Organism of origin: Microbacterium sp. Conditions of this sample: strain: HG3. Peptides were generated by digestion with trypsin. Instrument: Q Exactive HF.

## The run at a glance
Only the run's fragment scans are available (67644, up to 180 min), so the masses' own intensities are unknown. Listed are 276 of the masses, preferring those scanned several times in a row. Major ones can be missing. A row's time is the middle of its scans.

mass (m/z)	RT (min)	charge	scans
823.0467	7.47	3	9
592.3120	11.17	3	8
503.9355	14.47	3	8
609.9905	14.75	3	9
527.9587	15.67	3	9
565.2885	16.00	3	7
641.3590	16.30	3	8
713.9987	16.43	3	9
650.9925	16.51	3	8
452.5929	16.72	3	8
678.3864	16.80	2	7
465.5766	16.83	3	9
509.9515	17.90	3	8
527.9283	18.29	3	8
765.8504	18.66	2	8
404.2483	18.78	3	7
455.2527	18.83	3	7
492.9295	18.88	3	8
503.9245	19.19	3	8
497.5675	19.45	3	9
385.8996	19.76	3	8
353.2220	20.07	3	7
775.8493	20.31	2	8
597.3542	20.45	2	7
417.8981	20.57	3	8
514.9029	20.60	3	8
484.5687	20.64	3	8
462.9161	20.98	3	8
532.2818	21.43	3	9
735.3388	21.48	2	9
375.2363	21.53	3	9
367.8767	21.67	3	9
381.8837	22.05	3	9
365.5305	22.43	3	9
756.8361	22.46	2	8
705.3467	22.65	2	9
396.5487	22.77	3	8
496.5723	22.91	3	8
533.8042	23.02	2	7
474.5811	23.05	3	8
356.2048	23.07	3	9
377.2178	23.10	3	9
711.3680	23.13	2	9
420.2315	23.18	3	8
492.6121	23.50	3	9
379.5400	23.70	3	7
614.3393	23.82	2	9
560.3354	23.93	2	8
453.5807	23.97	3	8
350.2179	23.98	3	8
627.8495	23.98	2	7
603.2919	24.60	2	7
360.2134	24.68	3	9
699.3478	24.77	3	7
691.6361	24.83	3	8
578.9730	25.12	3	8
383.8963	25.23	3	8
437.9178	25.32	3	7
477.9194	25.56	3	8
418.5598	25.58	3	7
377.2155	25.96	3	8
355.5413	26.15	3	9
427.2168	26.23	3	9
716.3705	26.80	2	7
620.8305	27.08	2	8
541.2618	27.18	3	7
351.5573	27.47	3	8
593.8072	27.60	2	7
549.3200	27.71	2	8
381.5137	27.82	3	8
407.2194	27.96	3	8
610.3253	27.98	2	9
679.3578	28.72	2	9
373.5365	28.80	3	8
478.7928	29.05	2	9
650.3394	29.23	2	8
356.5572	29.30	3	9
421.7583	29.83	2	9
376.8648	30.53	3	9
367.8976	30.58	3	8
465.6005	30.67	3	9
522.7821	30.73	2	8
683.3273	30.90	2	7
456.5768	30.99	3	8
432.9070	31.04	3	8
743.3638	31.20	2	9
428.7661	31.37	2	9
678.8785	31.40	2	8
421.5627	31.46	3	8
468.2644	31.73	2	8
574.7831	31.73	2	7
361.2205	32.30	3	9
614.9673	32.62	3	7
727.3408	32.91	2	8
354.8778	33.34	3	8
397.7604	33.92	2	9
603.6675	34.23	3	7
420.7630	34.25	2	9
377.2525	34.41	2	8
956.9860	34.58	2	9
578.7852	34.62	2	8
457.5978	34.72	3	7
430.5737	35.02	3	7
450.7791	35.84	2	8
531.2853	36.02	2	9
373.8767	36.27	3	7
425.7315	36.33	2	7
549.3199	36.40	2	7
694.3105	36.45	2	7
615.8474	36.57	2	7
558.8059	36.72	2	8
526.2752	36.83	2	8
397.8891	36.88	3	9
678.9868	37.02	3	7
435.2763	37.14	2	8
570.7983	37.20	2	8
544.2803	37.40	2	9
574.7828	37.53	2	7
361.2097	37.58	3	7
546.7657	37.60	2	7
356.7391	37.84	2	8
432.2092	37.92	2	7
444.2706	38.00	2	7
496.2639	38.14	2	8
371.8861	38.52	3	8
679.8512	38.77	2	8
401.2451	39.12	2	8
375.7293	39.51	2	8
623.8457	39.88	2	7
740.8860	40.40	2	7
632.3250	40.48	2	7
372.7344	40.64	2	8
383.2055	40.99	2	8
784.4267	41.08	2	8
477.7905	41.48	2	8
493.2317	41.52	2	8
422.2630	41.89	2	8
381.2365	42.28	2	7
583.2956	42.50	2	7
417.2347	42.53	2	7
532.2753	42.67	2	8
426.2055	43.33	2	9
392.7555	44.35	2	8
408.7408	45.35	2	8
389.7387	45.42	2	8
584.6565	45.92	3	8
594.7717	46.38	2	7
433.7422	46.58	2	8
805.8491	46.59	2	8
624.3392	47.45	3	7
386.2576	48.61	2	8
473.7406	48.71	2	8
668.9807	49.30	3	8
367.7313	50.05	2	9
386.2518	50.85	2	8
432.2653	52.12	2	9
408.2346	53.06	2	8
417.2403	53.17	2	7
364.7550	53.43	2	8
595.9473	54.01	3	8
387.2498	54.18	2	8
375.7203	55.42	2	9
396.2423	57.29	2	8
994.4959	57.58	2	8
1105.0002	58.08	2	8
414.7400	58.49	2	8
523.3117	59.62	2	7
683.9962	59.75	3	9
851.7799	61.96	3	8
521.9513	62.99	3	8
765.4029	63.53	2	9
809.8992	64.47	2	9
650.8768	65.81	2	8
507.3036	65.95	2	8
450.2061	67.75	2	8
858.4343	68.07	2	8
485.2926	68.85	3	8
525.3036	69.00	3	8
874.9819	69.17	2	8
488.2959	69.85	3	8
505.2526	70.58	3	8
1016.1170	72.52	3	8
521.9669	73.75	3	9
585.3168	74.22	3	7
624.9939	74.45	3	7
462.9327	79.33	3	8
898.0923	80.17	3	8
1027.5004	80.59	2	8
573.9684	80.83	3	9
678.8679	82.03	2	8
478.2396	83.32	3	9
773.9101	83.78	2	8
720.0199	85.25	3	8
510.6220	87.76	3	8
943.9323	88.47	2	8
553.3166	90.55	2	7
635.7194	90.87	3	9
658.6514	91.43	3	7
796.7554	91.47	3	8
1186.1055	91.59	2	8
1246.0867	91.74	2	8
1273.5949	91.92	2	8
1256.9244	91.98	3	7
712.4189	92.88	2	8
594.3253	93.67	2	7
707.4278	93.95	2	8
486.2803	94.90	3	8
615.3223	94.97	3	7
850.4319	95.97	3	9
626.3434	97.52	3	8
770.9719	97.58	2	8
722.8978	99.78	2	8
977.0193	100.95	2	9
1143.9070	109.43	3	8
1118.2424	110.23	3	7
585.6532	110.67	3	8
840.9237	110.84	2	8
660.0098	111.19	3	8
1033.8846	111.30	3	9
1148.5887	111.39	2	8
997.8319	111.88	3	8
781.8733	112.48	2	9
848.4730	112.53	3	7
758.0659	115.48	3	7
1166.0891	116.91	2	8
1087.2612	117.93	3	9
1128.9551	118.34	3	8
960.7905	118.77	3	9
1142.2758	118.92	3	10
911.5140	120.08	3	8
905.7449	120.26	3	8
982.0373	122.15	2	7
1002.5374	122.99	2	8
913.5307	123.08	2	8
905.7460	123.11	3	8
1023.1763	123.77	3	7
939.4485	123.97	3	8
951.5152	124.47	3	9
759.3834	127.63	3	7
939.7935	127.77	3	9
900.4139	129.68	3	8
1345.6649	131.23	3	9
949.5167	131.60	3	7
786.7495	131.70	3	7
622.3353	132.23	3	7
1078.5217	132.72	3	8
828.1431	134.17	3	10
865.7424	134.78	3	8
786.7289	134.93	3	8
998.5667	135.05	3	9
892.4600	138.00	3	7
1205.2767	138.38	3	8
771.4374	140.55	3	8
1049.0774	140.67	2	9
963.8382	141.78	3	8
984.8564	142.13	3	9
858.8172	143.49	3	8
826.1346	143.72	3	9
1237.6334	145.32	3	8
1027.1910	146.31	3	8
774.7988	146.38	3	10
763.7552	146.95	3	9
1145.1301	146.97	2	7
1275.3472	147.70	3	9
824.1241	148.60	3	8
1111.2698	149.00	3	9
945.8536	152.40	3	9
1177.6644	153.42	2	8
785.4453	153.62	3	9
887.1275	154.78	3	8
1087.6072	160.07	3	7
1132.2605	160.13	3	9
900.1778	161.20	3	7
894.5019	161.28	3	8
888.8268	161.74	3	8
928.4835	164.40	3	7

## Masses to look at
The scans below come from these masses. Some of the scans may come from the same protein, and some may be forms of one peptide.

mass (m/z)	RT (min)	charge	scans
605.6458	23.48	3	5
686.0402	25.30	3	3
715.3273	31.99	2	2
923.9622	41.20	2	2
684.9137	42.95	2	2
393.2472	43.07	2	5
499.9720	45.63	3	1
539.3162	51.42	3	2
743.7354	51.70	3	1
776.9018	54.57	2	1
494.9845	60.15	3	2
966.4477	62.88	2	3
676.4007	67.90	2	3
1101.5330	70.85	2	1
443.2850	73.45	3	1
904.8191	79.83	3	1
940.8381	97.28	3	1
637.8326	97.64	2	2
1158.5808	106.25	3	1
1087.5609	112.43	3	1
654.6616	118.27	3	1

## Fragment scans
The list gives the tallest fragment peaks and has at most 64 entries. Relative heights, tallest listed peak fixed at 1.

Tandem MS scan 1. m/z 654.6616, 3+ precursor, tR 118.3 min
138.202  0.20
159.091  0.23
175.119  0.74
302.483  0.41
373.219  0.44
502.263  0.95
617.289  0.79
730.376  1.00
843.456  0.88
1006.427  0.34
Assigned peaks:
immonium W 159.091
y1 175.119
y3 373.219
y4 502.263
y5 617.289
y6 730.376
y7 843.456
b8 1006.427
Candidate: WMFTDPDLLILDEPTR
Confidence: very likely, 90%
Protein: Sugar ABC transporter ATP-binding protein (gguA, A0ACD4BAS7, Microbacterium maritypicum)

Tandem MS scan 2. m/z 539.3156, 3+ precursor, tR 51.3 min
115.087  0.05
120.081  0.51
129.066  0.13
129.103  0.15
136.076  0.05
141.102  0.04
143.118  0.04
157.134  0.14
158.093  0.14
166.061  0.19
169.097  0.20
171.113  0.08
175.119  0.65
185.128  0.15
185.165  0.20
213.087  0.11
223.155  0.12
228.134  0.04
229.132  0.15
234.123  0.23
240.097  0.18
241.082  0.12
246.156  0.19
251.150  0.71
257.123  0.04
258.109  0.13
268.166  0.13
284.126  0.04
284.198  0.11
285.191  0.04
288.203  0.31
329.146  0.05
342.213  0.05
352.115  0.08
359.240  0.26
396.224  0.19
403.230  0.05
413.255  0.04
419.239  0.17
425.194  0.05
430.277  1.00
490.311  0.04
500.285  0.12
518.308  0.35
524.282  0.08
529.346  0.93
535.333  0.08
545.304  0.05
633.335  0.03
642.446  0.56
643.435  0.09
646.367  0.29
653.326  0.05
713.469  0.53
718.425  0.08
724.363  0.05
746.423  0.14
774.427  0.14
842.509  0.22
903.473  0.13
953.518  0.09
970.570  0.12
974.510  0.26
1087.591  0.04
Assigned peaks:
int(PA-CO) 141.102
int(AV-CO) 143.118
int(AL-CO) 157.134
y1-NH3 158.093
int(PA) 169.097
int(AV) 171.113
y1 175.119
int(AL) 185.128
a2 223.155
int(VQ) 228.134
y2-NH3 229.132
int(QE-H2O) 240.097
y2 246.156
b2 251.150
int(QQ) 257.123
int(QE) 258.109
int(PAV) 268.166
int(ALV) 284.198
int(QEA) 329.146
y3-NH3 342.213
y3 359.240
int(PAVQ) 396.224
y4-NH3 413.255
b4 419.239
y4 430.277
a5 490.311
b5 518.308
int(PAVQQ) 524.282
y5 529.346
b6 646.367
int(PAVQQE) 653.326
y7 713.469
b7 774.427
y8 842.509
b8 903.473
y9 970.570
b9 974.510
b10 1087.591
Candidate: LHPAVQQEALVALAR
Confidence: near certain, 99%

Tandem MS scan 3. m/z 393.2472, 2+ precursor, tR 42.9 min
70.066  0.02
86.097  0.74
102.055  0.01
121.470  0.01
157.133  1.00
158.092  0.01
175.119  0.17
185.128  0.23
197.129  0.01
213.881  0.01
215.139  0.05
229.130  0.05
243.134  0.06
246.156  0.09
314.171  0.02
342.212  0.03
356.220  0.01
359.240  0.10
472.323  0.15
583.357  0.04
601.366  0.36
Assigned peaks:
immonium L/I 86.097
immonium E 102.055
a2 157.133
y1-NH3 158.092
y1 175.119
b2 185.128
int(IE-CO) 215.139
y2-NH3 229.130
int(IE) 243.134
y2 246.156
b3 314.171
y3-NH3 342.212
int(IEL) 356.220
y3 359.240
y4 472.323
y5-H2O 583.357
y5 601.366
Candidate: AIELLAR
Confidence: toss-up, 45%
Other possibilities: AIEILAR (toss-up, 45%)
These differ only by I and L, which have the same mass.
Protein: Sugar ABC transporter ATP-binding protein (gguA, A0ACD4BAS7, Microbacterium maritypicum)

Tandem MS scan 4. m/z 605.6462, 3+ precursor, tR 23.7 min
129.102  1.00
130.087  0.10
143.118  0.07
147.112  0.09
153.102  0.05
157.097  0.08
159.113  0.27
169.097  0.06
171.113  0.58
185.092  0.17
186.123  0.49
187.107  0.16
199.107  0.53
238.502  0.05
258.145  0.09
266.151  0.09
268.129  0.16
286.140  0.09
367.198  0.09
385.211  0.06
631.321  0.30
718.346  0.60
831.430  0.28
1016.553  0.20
Assigned peaks:
y1-H2O 129.102
y1-NH3 130.087
y1 147.112
int(GV) 157.097
int(SV-CO) 159.113
int(SV-H2O) 169.097
a2 171.113
int(PS) 185.092
int(GK) 186.123
int(SV) 187.107
b2 199.107
a3 258.145
b3-H2O 268.129
b3 286.140
b4-H2O 367.198
b4 385.211
y6 631.321
y7 718.346
y8 831.430
y10 1016.553
Candidate: TPSVEEGVGKLSGGNQQK
Confidence: very likely, 90%
Protein: Sugar ABC transporter ATP-binding protein (gguA, A0ACD4BAS7, Microbacterium maritypicum)

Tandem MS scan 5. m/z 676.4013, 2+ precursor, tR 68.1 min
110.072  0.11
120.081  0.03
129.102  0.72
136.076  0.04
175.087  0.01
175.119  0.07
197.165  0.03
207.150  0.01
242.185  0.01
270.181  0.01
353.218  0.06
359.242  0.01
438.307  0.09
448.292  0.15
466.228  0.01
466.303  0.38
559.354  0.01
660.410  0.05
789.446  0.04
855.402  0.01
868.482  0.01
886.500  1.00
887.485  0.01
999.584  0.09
Assigned peaks:
y1 175.119
int(LK) 242.185
b3 353.218
y3 359.242
a4 438.307
b4-H2O 448.292
b4 466.303
y5 559.354
y6 660.410
y7 789.446
y8-H2O 868.482
y8 886.500
y9 999.584
Candidate: [Gln->pyro-Glu]-QLKLPETTVIAR
Confidence: near certain, 99%

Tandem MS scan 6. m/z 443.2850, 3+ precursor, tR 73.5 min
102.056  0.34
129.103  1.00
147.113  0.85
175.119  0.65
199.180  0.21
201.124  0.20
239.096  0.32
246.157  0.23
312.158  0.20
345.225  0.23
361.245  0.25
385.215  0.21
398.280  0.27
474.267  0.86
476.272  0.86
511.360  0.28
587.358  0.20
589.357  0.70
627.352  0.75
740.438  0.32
Assigned peaks:
y1-H2O 129.103
y1 147.113
y3 361.245
b4 398.280
y4 476.272
b5 511.360
y5 589.357
Candidate: KVLGLNLLDTIK at M+1
Confidence: near certain, 99%
Protein: Sugar ABC transporter ATP-binding protein (gguA, A0ACD4BAS7, Microbacterium maritypicum)

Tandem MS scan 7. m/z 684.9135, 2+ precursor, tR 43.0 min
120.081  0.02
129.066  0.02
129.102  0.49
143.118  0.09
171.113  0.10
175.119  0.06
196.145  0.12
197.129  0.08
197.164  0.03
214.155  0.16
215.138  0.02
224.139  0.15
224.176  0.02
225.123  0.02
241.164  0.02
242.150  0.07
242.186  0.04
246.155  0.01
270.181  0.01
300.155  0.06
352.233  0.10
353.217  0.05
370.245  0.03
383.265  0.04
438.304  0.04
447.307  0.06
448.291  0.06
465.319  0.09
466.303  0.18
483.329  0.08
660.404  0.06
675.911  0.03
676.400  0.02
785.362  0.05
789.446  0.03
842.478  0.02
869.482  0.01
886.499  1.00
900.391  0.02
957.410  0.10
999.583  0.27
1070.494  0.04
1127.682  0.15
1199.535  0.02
Compared with scan 5, this peptide measures about 17.02 Da heavier. Shared peaks include that scan's y1, y6, y7, y8 and y9. Moved by the same mass: scan 5's b3 to 370.245, b4 to 483.329.
Assigned peaks:
y1 175.119
a2 214.155
b2-H2O 224.139
b2-NH3 225.123
b2 242.150
int(LK) 242.186
y2 246.155
b3-H2O 352.233
b3-NH3 353.217
b3 370.245
b4-H2O 465.319
b4-NH3 466.303
b4 483.329
y6 660.404
p-H2O(2+) 675.911
p-NH3(2+) 676.400
y7 789.446
y8 886.499
y9 999.583
y10 1127.682
Candidate: QLKLPETTVIAR
Confidence: near certain, 99%
Likely interfering peptide: AVEIGDTGYMASR (2+, m/z 685.32): b2 171.113, b3 300.155, y7 785.362, y8 900.391, y9 957.410, y10 1070.494, y11 1199.535

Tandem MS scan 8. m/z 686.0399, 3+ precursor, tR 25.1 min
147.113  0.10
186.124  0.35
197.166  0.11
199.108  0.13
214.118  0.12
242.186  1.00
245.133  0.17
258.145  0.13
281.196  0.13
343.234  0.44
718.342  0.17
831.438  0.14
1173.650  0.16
Relative to scan 4, this peptide measures about 241.18 Da heavier. Shared peaks include that scan's y1, y7 and y8.
Assigned peaks:
y1 147.113
int(GK) 186.124
int(TP) 199.108
int(GVG) 214.118
b2 242.186
y2-NH3 258.145
b3 343.234
y7 718.342
y8 831.438
Candidate: IKTPSVEEGVGKLSGGNQQK
Confidence: very likely, 90%
Protein: Sugar ABC transporter ATP-binding protein (gguA, A0ACD4BAS7, Microbacterium maritypicum)

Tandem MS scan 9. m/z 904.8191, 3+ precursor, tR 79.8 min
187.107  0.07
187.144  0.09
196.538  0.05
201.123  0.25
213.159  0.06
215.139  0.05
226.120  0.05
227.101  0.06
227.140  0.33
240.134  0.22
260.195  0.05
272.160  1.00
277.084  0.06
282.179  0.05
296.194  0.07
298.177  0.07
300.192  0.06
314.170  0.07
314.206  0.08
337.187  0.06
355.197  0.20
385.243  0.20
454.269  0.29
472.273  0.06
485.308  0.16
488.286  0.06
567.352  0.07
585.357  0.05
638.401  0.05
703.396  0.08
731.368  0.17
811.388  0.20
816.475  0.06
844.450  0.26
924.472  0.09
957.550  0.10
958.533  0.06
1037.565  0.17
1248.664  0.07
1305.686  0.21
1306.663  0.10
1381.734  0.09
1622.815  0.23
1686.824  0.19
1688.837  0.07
Assigned peaks:
int(LS) 201.123
int(VL) 213.159
b3 272.160
int(VLS-H2O) 282.179
int(LSL-H2O) 296.194
int(VLS) 300.192
int(LAE) 314.170
int(LSL) 314.206
int(EKP-H2O) 337.187
int(EKP) 355.197
b4 385.243
b5-H2O 454.269
b5 472.273
y4 488.286
b6-H2O 567.352
b6 585.357
y6 731.368
y7 844.450
y8 957.550
y10 1248.664
y11 1305.686
y14 1686.824
Candidate: TAVLSLLAEKPM[Oxidation]HGYQIINEIAER
Confidence: very likely, 85%
Other possibilities: TAVLSLLSEKPMHGYQIINEIAER (long shot, 5%)
Another sequence also explains some of the peaks.
Protein: PadR family transcriptional regulator (PWF71_01240, A0AAJ5VBQ6, Microbacterium maritypicum)

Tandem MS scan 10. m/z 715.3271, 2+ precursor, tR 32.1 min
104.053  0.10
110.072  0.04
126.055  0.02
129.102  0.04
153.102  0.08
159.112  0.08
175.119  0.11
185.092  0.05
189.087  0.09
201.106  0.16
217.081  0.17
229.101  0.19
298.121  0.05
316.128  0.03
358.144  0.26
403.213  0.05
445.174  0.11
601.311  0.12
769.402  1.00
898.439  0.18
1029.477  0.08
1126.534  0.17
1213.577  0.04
Assigned peaks:
immonium M 104.053
y1 175.119
int(SP) 185.092
a2 189.087
int(PM-CO) 201.106
b2 217.081
int(PM) 229.101
int(PME) 358.144
y3 403.213
int(ESPM) 445.174
y5 601.311
y7 769.402
y8 898.439
y9 1029.477
y10 1126.534
y11 1213.577
Candidate: SESPMEPAPTPMR
Confidence: near certain, 99%

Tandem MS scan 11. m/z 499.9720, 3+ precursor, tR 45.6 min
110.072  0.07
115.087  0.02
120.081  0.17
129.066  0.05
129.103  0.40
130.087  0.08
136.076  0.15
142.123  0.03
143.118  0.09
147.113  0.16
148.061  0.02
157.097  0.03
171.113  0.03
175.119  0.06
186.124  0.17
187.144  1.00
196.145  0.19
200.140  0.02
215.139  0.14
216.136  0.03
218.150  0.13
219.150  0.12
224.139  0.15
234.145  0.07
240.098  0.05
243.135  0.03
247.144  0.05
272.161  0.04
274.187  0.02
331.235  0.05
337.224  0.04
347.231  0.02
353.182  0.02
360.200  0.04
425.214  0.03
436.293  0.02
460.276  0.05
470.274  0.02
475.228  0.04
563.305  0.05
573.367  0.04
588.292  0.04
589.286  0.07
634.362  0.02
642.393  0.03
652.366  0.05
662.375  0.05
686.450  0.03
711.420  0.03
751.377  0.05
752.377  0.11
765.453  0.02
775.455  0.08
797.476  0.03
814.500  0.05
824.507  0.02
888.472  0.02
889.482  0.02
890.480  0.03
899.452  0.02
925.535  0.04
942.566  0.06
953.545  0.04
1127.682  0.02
Assigned peaks:
y1-H2O 129.103
y1-NH3 130.087
y1 147.113
a2 187.144
y2-H2O 200.140
b2 215.139
y2 218.150
b3 272.161
y3 331.235
y4 460.276
y5 573.367
y12(2+) 642.393
y6 686.450
y7-NH3 797.476
y7 814.500
b9 925.535
y8 942.566
y10 1127.682
Candidate: TLGVGKQQLIEIAK
Confidence: near certain, 99%
Protein: Sugar ABC transporter ATP-binding protein (gguA, A0ACD4BAS7, Microbacterium maritypicum)

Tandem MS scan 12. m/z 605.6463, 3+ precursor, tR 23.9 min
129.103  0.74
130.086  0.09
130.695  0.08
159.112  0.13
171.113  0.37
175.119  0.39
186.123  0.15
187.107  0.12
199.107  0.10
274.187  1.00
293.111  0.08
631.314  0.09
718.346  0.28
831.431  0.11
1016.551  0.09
The same precursor as scan 4 and at about the same time. Shared peaks include that scan's b2, y6, y7, y8 and y10.
Assigned peaks:
y1-H2O 129.103
y1-NH3 130.086
a2 171.113
b2 199.107
y6 631.314
y7 718.346
y8 831.431
y10 1016.551
Candidate: TPSVEEGVGKLSGGNQQK
Confidence: very likely, 90%
Protein: Sugar ABC transporter ATP-binding protein (gguA, A0ACD4BAS7, Microbacterium maritypicum)

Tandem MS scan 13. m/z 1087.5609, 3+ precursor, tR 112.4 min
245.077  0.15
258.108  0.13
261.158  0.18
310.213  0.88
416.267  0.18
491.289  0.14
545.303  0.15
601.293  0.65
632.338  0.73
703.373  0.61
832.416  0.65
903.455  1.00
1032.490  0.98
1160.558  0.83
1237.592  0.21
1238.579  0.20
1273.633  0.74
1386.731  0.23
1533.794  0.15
Assigned peaks:
int(QE) 258.108
b3-H2O 310.213
y3 416.267
b4 491.289
y4 545.303
y5 632.338
y6 703.373
y7 832.416
y8 903.455
y9 1032.490
y10 1160.558
y11 1273.633
y12 1386.731
y13 1533.794
Candidate: ITLYPSQGHSAGPFSALFLLQEAEASEQLR
Confidence: very likely, 90%

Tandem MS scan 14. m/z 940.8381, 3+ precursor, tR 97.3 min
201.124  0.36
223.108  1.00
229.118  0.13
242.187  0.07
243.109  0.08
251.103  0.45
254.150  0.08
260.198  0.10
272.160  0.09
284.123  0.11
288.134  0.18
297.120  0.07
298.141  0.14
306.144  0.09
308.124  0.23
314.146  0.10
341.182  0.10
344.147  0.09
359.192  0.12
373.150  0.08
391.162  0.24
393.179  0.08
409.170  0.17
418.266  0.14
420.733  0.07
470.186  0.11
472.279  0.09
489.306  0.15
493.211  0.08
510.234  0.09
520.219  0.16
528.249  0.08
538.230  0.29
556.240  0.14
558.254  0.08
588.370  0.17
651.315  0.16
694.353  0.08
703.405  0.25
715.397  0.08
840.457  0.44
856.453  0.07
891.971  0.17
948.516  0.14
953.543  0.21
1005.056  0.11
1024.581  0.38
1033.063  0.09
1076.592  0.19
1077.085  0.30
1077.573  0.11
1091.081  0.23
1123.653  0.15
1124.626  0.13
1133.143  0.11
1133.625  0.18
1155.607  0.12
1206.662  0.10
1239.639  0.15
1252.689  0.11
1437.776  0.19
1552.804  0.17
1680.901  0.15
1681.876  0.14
Assigned peaks:
y4-NH3(2+) 201.124
a2 223.108
int(EV) 229.118
y2-H2O 242.187
b2 251.103
int(GTL-H2O) 254.150
y2 260.198
int(GTL) 272.160
int(GTF-H2O) 288.134
int(GTF) 306.144
b3 308.124
int(LSGT) 359.192
b4-H2O 391.162
b4 409.170
y4 418.266
y8(2+) 420.733
y5-NH3 472.279
y5 489.306
a5 528.249
b5-H2O 538.230
b5 556.240
y6 588.370
b6-H2O 651.315
y7 703.405
y8 840.457
y9 953.543
y10 1024.581
y20(2+) 1033.063
y21(2+) 1076.592
y21(2+) isotope 1077.085
y11 1123.653
y22-NH3(2+) 1124.626
y22(2+) 1133.143
y23(2+) 1206.662
y12 1252.689
y14 1437.776
y15 1552.804
y16 1680.901
Candidate: SYGTFLSGTLIKDGQEVALHDVASAIK
Confidence: very likely, 90%
Protein: Sugar ABC transporter ATP-binding protein (gguA, A0ACD4BAS7, Microbacterium maritypicum)

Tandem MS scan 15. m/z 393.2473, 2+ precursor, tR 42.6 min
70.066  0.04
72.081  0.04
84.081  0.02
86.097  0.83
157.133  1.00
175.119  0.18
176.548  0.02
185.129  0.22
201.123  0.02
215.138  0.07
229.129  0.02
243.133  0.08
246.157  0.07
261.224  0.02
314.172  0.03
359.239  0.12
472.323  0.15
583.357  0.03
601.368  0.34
Assigned peaks:
immonium L/I 86.097
a2 157.133
y1 175.119
b2 185.129
int(IE-CO) 215.138
y2-NH3 229.129
int(IE) 243.133
y2 246.157
b3 314.172
y3 359.239
y4 472.323
y5-H2O 583.357
y5 601.368
Candidate: AIELLAR
Confidence: toss-up, 45%
Other possibilities: AIEILAR (toss-up, 45%)
These differ only by I and L, which have the same mass.
Protein: Sugar ABC transporter ATP-binding protein (gguA, A0ACD4BAS7, Microbacterium maritypicum)

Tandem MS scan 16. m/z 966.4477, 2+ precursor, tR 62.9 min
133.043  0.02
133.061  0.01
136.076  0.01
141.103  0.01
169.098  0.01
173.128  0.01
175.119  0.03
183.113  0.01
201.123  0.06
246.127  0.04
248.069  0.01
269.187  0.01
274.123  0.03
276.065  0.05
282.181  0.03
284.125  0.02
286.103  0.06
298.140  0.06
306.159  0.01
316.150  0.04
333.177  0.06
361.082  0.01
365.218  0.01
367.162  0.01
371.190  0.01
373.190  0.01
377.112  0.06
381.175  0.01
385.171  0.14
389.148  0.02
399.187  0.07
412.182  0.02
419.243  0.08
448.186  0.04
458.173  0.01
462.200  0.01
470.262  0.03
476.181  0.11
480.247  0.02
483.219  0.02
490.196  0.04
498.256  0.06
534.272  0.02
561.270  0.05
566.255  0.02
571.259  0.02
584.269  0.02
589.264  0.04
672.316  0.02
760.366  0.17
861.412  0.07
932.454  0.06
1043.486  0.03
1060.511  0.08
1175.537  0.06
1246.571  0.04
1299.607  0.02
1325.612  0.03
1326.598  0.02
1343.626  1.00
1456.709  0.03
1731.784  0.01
Assigned peaks:
immonium C(cam) 133.043
int(PA-CO) 141.103
int(PA) 169.098
a2 173.128
y1 175.119
b2-H2O 183.113
b2 201.123
int(C[Carbamidomethyl]I-CO) 246.127
int(DC[Carbamidomethyl]-CO) 248.069
int(C[Carbamidomethyl]I) 274.123
int(DC[Carbamidomethyl]) 276.065
int(IPA) 282.181
int(PAD) 284.125
b3-H2O 298.140
y2 306.159
b3 316.150
int(TDC[Carbamidomethyl]) 377.112
int(DC[Carbamidomethyl]I) 389.148
int(ATPE) 399.187
int(PADQ) 412.182
y3 419.243
a4 448.186
b4-H2O 458.173
b4 476.181
int(PADQA) 483.219
int(TDC[Carbamidomethyl]I) 490.196
y4 534.272
a5 561.270
b5-H2O 571.259
int(PADQAT) 584.269
b5 589.264
y12(2+) 672.316
y6 760.366
y7 861.412
y8 932.454
y9-NH3 1043.486
y9 1060.511
y10 1175.537
y11 1246.571
y12-H2O 1325.612
y12-NH3 1326.598
y12 1343.626
y13 1456.709
Candidate: VTDC[Carbamidomethyl]IPADQATPEDLMR
Confidence: near certain, 99%
Protein: Sugar ABC transporter ATP-binding protein (gguA, A0ACD4BAS7, Microbacterium maritypicum)

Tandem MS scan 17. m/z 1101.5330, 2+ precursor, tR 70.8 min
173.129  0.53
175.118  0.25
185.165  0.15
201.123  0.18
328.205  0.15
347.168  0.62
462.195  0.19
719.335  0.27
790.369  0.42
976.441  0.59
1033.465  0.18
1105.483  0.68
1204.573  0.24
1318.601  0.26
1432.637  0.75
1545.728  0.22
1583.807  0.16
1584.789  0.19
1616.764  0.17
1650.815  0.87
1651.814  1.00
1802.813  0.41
Assigned peaks:
a2 173.129
y1 175.118
b2 201.123
y3 347.168
y4 462.195
y7 719.335
y8 790.369
y9 976.441
y10 1105.483
y11 1204.573
y12 1318.601
y13 1432.637
y14 1545.728
y15 1616.764
y17 1802.813
Candidate: TVAQGEALNNVEWASAVDGDR
Confidence: very likely, 90%
Protein: Response regulator (PWF71_05645, A0AAJ6ASL8, Microbacterium maritypicum)

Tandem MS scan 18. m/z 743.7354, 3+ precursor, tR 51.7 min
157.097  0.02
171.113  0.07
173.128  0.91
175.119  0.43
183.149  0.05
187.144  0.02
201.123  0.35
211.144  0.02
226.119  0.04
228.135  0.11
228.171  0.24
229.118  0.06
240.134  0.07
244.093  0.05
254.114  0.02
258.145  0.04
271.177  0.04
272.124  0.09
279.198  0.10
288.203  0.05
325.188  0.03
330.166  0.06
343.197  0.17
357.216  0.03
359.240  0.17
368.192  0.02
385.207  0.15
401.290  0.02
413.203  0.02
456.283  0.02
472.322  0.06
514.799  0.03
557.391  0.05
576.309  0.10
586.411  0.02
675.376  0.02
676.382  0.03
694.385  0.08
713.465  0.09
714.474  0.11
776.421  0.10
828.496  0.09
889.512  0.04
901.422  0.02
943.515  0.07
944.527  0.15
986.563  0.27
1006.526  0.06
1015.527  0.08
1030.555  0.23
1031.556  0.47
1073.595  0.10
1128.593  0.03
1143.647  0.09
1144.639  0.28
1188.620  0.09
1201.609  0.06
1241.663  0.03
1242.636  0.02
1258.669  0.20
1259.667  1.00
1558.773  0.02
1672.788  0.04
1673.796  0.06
Assigned peaks:
a2 173.128
y1 175.119
b2 201.123
y2-NH3 271.177
y4(2+) 279.198
y2 288.203
b3 330.166
y3 401.290
b4-H2O 413.203
y8(2+) 514.799
y4 557.391
y17-NH3(2+) 1006.526
b9 1015.527
b11 1201.609
b15 1672.788
b15 isotope 1673.796
Candidate: TVETLDISRGEINEDRIIR
Confidence: very likely, 90%
Protein: Sugar ABC transporter ATP-binding protein (gguA, A0ACD4BAS7, Microbacterium maritypicum)

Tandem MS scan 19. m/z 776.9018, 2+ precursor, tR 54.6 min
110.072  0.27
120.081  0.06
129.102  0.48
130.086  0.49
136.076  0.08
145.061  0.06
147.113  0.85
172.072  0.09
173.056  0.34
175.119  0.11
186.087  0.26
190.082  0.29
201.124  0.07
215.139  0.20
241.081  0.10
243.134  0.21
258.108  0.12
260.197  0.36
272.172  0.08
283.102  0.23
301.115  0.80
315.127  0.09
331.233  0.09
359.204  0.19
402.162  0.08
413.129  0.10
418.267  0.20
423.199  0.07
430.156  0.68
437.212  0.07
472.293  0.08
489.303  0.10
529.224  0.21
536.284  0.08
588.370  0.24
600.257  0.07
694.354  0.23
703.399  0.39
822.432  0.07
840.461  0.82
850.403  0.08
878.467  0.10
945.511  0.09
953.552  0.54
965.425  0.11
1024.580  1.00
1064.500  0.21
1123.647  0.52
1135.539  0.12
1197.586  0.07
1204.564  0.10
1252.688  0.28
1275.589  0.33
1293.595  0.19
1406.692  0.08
Against scan 14, the neutral mass is about 1267.70 Da lighter. The peaks in common include that scan's y4, y5, y6, y7, y8, y10, y11 and y12.
Assigned peaks:
immonium H 110.072
y1-H2O 129.102
y1-NH3 130.086
a2 145.061
y1 147.113
b2 173.056
int(GQ) 186.087
int(QE) 258.108
y2 260.197
b3-H2O 283.102
b3 301.115
int(GQE) 315.127
y3 331.233
a4 402.162
b4-NH3 413.129
y4 418.267
int(HDVA) 423.199
b4 430.156
int(ALHD) 437.212
y5 489.303
b5 529.224
y6 588.370
b6 600.257
y7 703.399
y8 840.461
b8 850.403
b9 965.425
y10 1024.580
b10 1064.500
y11 1123.647
b11 1135.539
b12-H2O 1204.564
y12 1252.688
b13-H2O 1275.589
b13 1293.595
b14 1406.692
Candidate: DGQEVALHDVASAIK
Confidence: near certain, 99%
Protein: Sugar ABC transporter ATP-binding protein (gguA, A0ACD4BAS7, Microbacterium maritypicum)

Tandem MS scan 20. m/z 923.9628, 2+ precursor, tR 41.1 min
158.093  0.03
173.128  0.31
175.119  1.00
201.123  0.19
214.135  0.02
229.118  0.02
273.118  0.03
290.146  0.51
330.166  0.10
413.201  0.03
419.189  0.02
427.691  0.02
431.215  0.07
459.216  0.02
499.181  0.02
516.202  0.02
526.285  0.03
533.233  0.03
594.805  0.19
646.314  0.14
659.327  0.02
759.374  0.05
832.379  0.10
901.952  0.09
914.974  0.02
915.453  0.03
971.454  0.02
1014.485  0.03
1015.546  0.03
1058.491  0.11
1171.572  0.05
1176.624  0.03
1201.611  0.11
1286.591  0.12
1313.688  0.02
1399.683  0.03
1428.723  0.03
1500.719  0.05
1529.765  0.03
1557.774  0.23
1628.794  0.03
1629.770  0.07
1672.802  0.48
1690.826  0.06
Relative to scan 18, this peptide measures about 382.27 Da lighter. Shared peaks include that scan's b2, b3, b9, b11, b15 and y1.
Assigned peaks:
y1-NH3 158.093
a2 173.128
y1 175.119
b2 201.123
int(VE) 229.118
y2-NH3 273.118
y2 290.146
b3 330.166
b4-H2O 413.201
y3 419.189
b4 431.215
y4-NH3 516.202
b5-H2O 526.285
y4 533.233
y10(2+) 594.805
y5 646.314
b6 659.327
y13(2+) 759.374
y7 832.379
p-NH3(2+) 915.453
y8-NH3 971.454
b9 1015.546
y9-NH3 1058.491
y10-NH3 1171.572
b11 1201.611
y11-NH3 1286.591
y12-NH3 1399.683
b13 1428.723
y13-NH3 1500.719
b14 1557.774
y14-H2O 1628.794
y14-NH3 1629.770
b15 1672.802
Candidate: TVETLDISRGEINEDR
Confidence: near certain, 99%
Protein: Sugar ABC transporter ATP-binding protein (gguA, A0ACD4BAS7, Microbacterium maritypicum)

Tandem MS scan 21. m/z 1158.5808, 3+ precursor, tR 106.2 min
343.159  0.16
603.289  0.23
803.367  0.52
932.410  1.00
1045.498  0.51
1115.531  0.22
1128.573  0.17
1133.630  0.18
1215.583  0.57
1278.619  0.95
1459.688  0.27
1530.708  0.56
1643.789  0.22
Assigned peaks:
y5 603.289
y7 803.367
y8 932.410
y9 1045.498
y11 1215.583
b13 1278.619
y13 1459.688
y14 1530.708
y15 1643.789
Candidate: SGGTWKPSAGSVYPTLQLLADEGLIEAEEQNGR
Confidence: very likely, 90%
Protein: PadR family transcriptional regulator (PWF71_01240, A0AAJ5VBQ6, Microbacterium maritypicum)

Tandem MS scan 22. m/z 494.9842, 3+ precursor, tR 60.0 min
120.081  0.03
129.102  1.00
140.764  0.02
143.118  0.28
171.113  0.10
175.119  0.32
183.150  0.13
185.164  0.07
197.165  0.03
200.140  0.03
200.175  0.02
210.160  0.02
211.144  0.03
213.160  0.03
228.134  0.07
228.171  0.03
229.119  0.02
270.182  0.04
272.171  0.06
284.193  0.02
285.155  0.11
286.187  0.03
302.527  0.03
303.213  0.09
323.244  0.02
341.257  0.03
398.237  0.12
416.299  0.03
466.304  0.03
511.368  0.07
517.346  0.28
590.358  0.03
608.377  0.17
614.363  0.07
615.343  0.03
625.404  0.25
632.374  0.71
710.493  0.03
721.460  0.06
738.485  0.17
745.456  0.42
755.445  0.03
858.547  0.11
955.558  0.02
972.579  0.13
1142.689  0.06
Assigned peaks:
int(LG-CO) 143.118
int(LG) 171.113
y1 175.119
int(VL-CO) 185.164
y3-NH3(2+) 200.140
a2 200.175
b2-H2O 210.160
b2-NH3 211.144
int(VL) 213.160
int(LN) 228.134
b2 228.171
int(LD) 229.119
int(VLG) 270.182
int(GLN) 285.155
y2-NH3 286.187
y2 303.213
b3-H2O 323.244
b3 341.257
int(LGLN) 398.237
y3 416.299
b5 511.368
y4 517.346
b6-NH3 608.377
y5-H2O 614.363
y5-NH3 615.343
b6 625.404
y5 632.374
a7 710.493
b7-NH3 721.460
b7 738.485
y6 745.456
y7 858.547
y8-NH3 955.558
y8 972.579
y10 1142.689
Candidate: KVLGLNLLDTIKR
Confidence: near certain, 99%
Protein: Sugar ABC transporter ATP-binding protein (gguA, A0ACD4BAS7, Microbacterium maritypicum)

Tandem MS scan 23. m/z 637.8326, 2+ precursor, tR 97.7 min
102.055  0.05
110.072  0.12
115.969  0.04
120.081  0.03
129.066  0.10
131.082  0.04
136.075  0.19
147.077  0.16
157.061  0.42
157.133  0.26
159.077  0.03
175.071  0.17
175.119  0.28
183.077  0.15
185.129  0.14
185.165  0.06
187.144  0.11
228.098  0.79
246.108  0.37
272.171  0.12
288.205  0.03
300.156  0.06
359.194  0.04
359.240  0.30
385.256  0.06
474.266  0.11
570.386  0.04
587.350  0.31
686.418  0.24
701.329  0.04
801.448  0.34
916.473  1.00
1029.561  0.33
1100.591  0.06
Assigned peaks:
int(SA-CO) 131.082
a2 147.077
b2-H2O 157.061
int(AL-CO) 157.133
int(SA) 159.077
b2 175.071
y1 175.119
int(AL) 185.129
b3-H2O 228.098
b3 246.108
y2 288.205
int(ALD) 300.156
b4 359.194
y3 359.240
y4 474.266
y5 587.350
y6 686.418
y7 801.448
y8 916.473
y9 1029.561
y10 1100.591
Candidate: SSALDDVLDAIR
Confidence: near certain, 99%
Protein: Response regulator (PWF71_05645, A0AAJ6ASL8, Microbacterium maritypicum)

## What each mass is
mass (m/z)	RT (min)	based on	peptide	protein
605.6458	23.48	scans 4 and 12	TPSVEEGVGKLSGGNQQK	gguA
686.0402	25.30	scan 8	IKTPSVEEGVGKLSGGNQQK	gguA
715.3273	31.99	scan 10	SESPMEPAPTPMR	-
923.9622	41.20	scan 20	TVETLDISRGEINEDR	gguA
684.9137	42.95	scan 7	QLKLPETTVIAR	-
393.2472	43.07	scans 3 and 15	AIELLAR (I or L uncertain)	gguA
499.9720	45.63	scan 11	TLGVGKQQLIEIAK	gguA
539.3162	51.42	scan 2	LHPAVQQEALVALAR	-
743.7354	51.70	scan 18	TVETLDISRGEINEDRIIR	gguA
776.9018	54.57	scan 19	DGQEVALHDVASAIK	gguA
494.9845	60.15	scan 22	KVLGLNLLDTIKR	gguA
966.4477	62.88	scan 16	VTDC[Carbamidomethyl]IPADQATPEDLMR	gguA
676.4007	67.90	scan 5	[Gln->pyro-Glu]-QLKLPETTVIAR	-
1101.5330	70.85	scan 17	TVAQGEALNNVEWASAVDGDR	Response regulator (A0AAJ6ASL8)
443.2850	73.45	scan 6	KVLGLNLLDTIK at M+1	gguA
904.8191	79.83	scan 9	TAVLSLLAEKPM[Oxidation]HGYQIINEIAER	PadR family transcriptional regulator (A0AAJ5VBQ6)
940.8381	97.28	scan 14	SYGTFLSGTLIKDGQEVALHDVASAIK	gguA
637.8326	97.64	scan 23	SSALDDVLDAIR	Response regulator (A0AAJ6ASL8)
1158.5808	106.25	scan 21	SGGTWKPSAGSVYPTLQLLADEGLIEAEEQNGR	PadR family transcriptional regulator (A0AAJ5VBQ6)
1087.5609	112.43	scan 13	ITLYPSQGHSAGPFSALFLLQEAEASEQLR	-
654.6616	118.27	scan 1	WMFTDPDLLILDEPTR	gguA

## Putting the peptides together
- Scans 1, 3, 4, 6, 8, 11, 12, 14, 15, 16, 18, 19, 20 and 22: 12 peptides of Sugar ABC transporter ATP-binding protein (gguA, A0ACD4BAS7, Microbacterium maritypicum). These scans cover residues 124-130, 143-156, 221-239, 314-340, 351-363, 397-416, 422-437 and 486-502 of its 513 residues.
- Scans 9 and 21: 2 peptides of PadR family transcriptional regulator (PWF71_01240, A0AAJ5VBQ6, Microbacterium maritypicum). These scans cover residues 70-126 of its 211 residues.
- Scans 17 and 23: 2 peptides of Response regulator (PWF71_05645, A0AAJ6ASL8, Microbacterium maritypicum). These scans cover residues 106-138 of its 219 residues.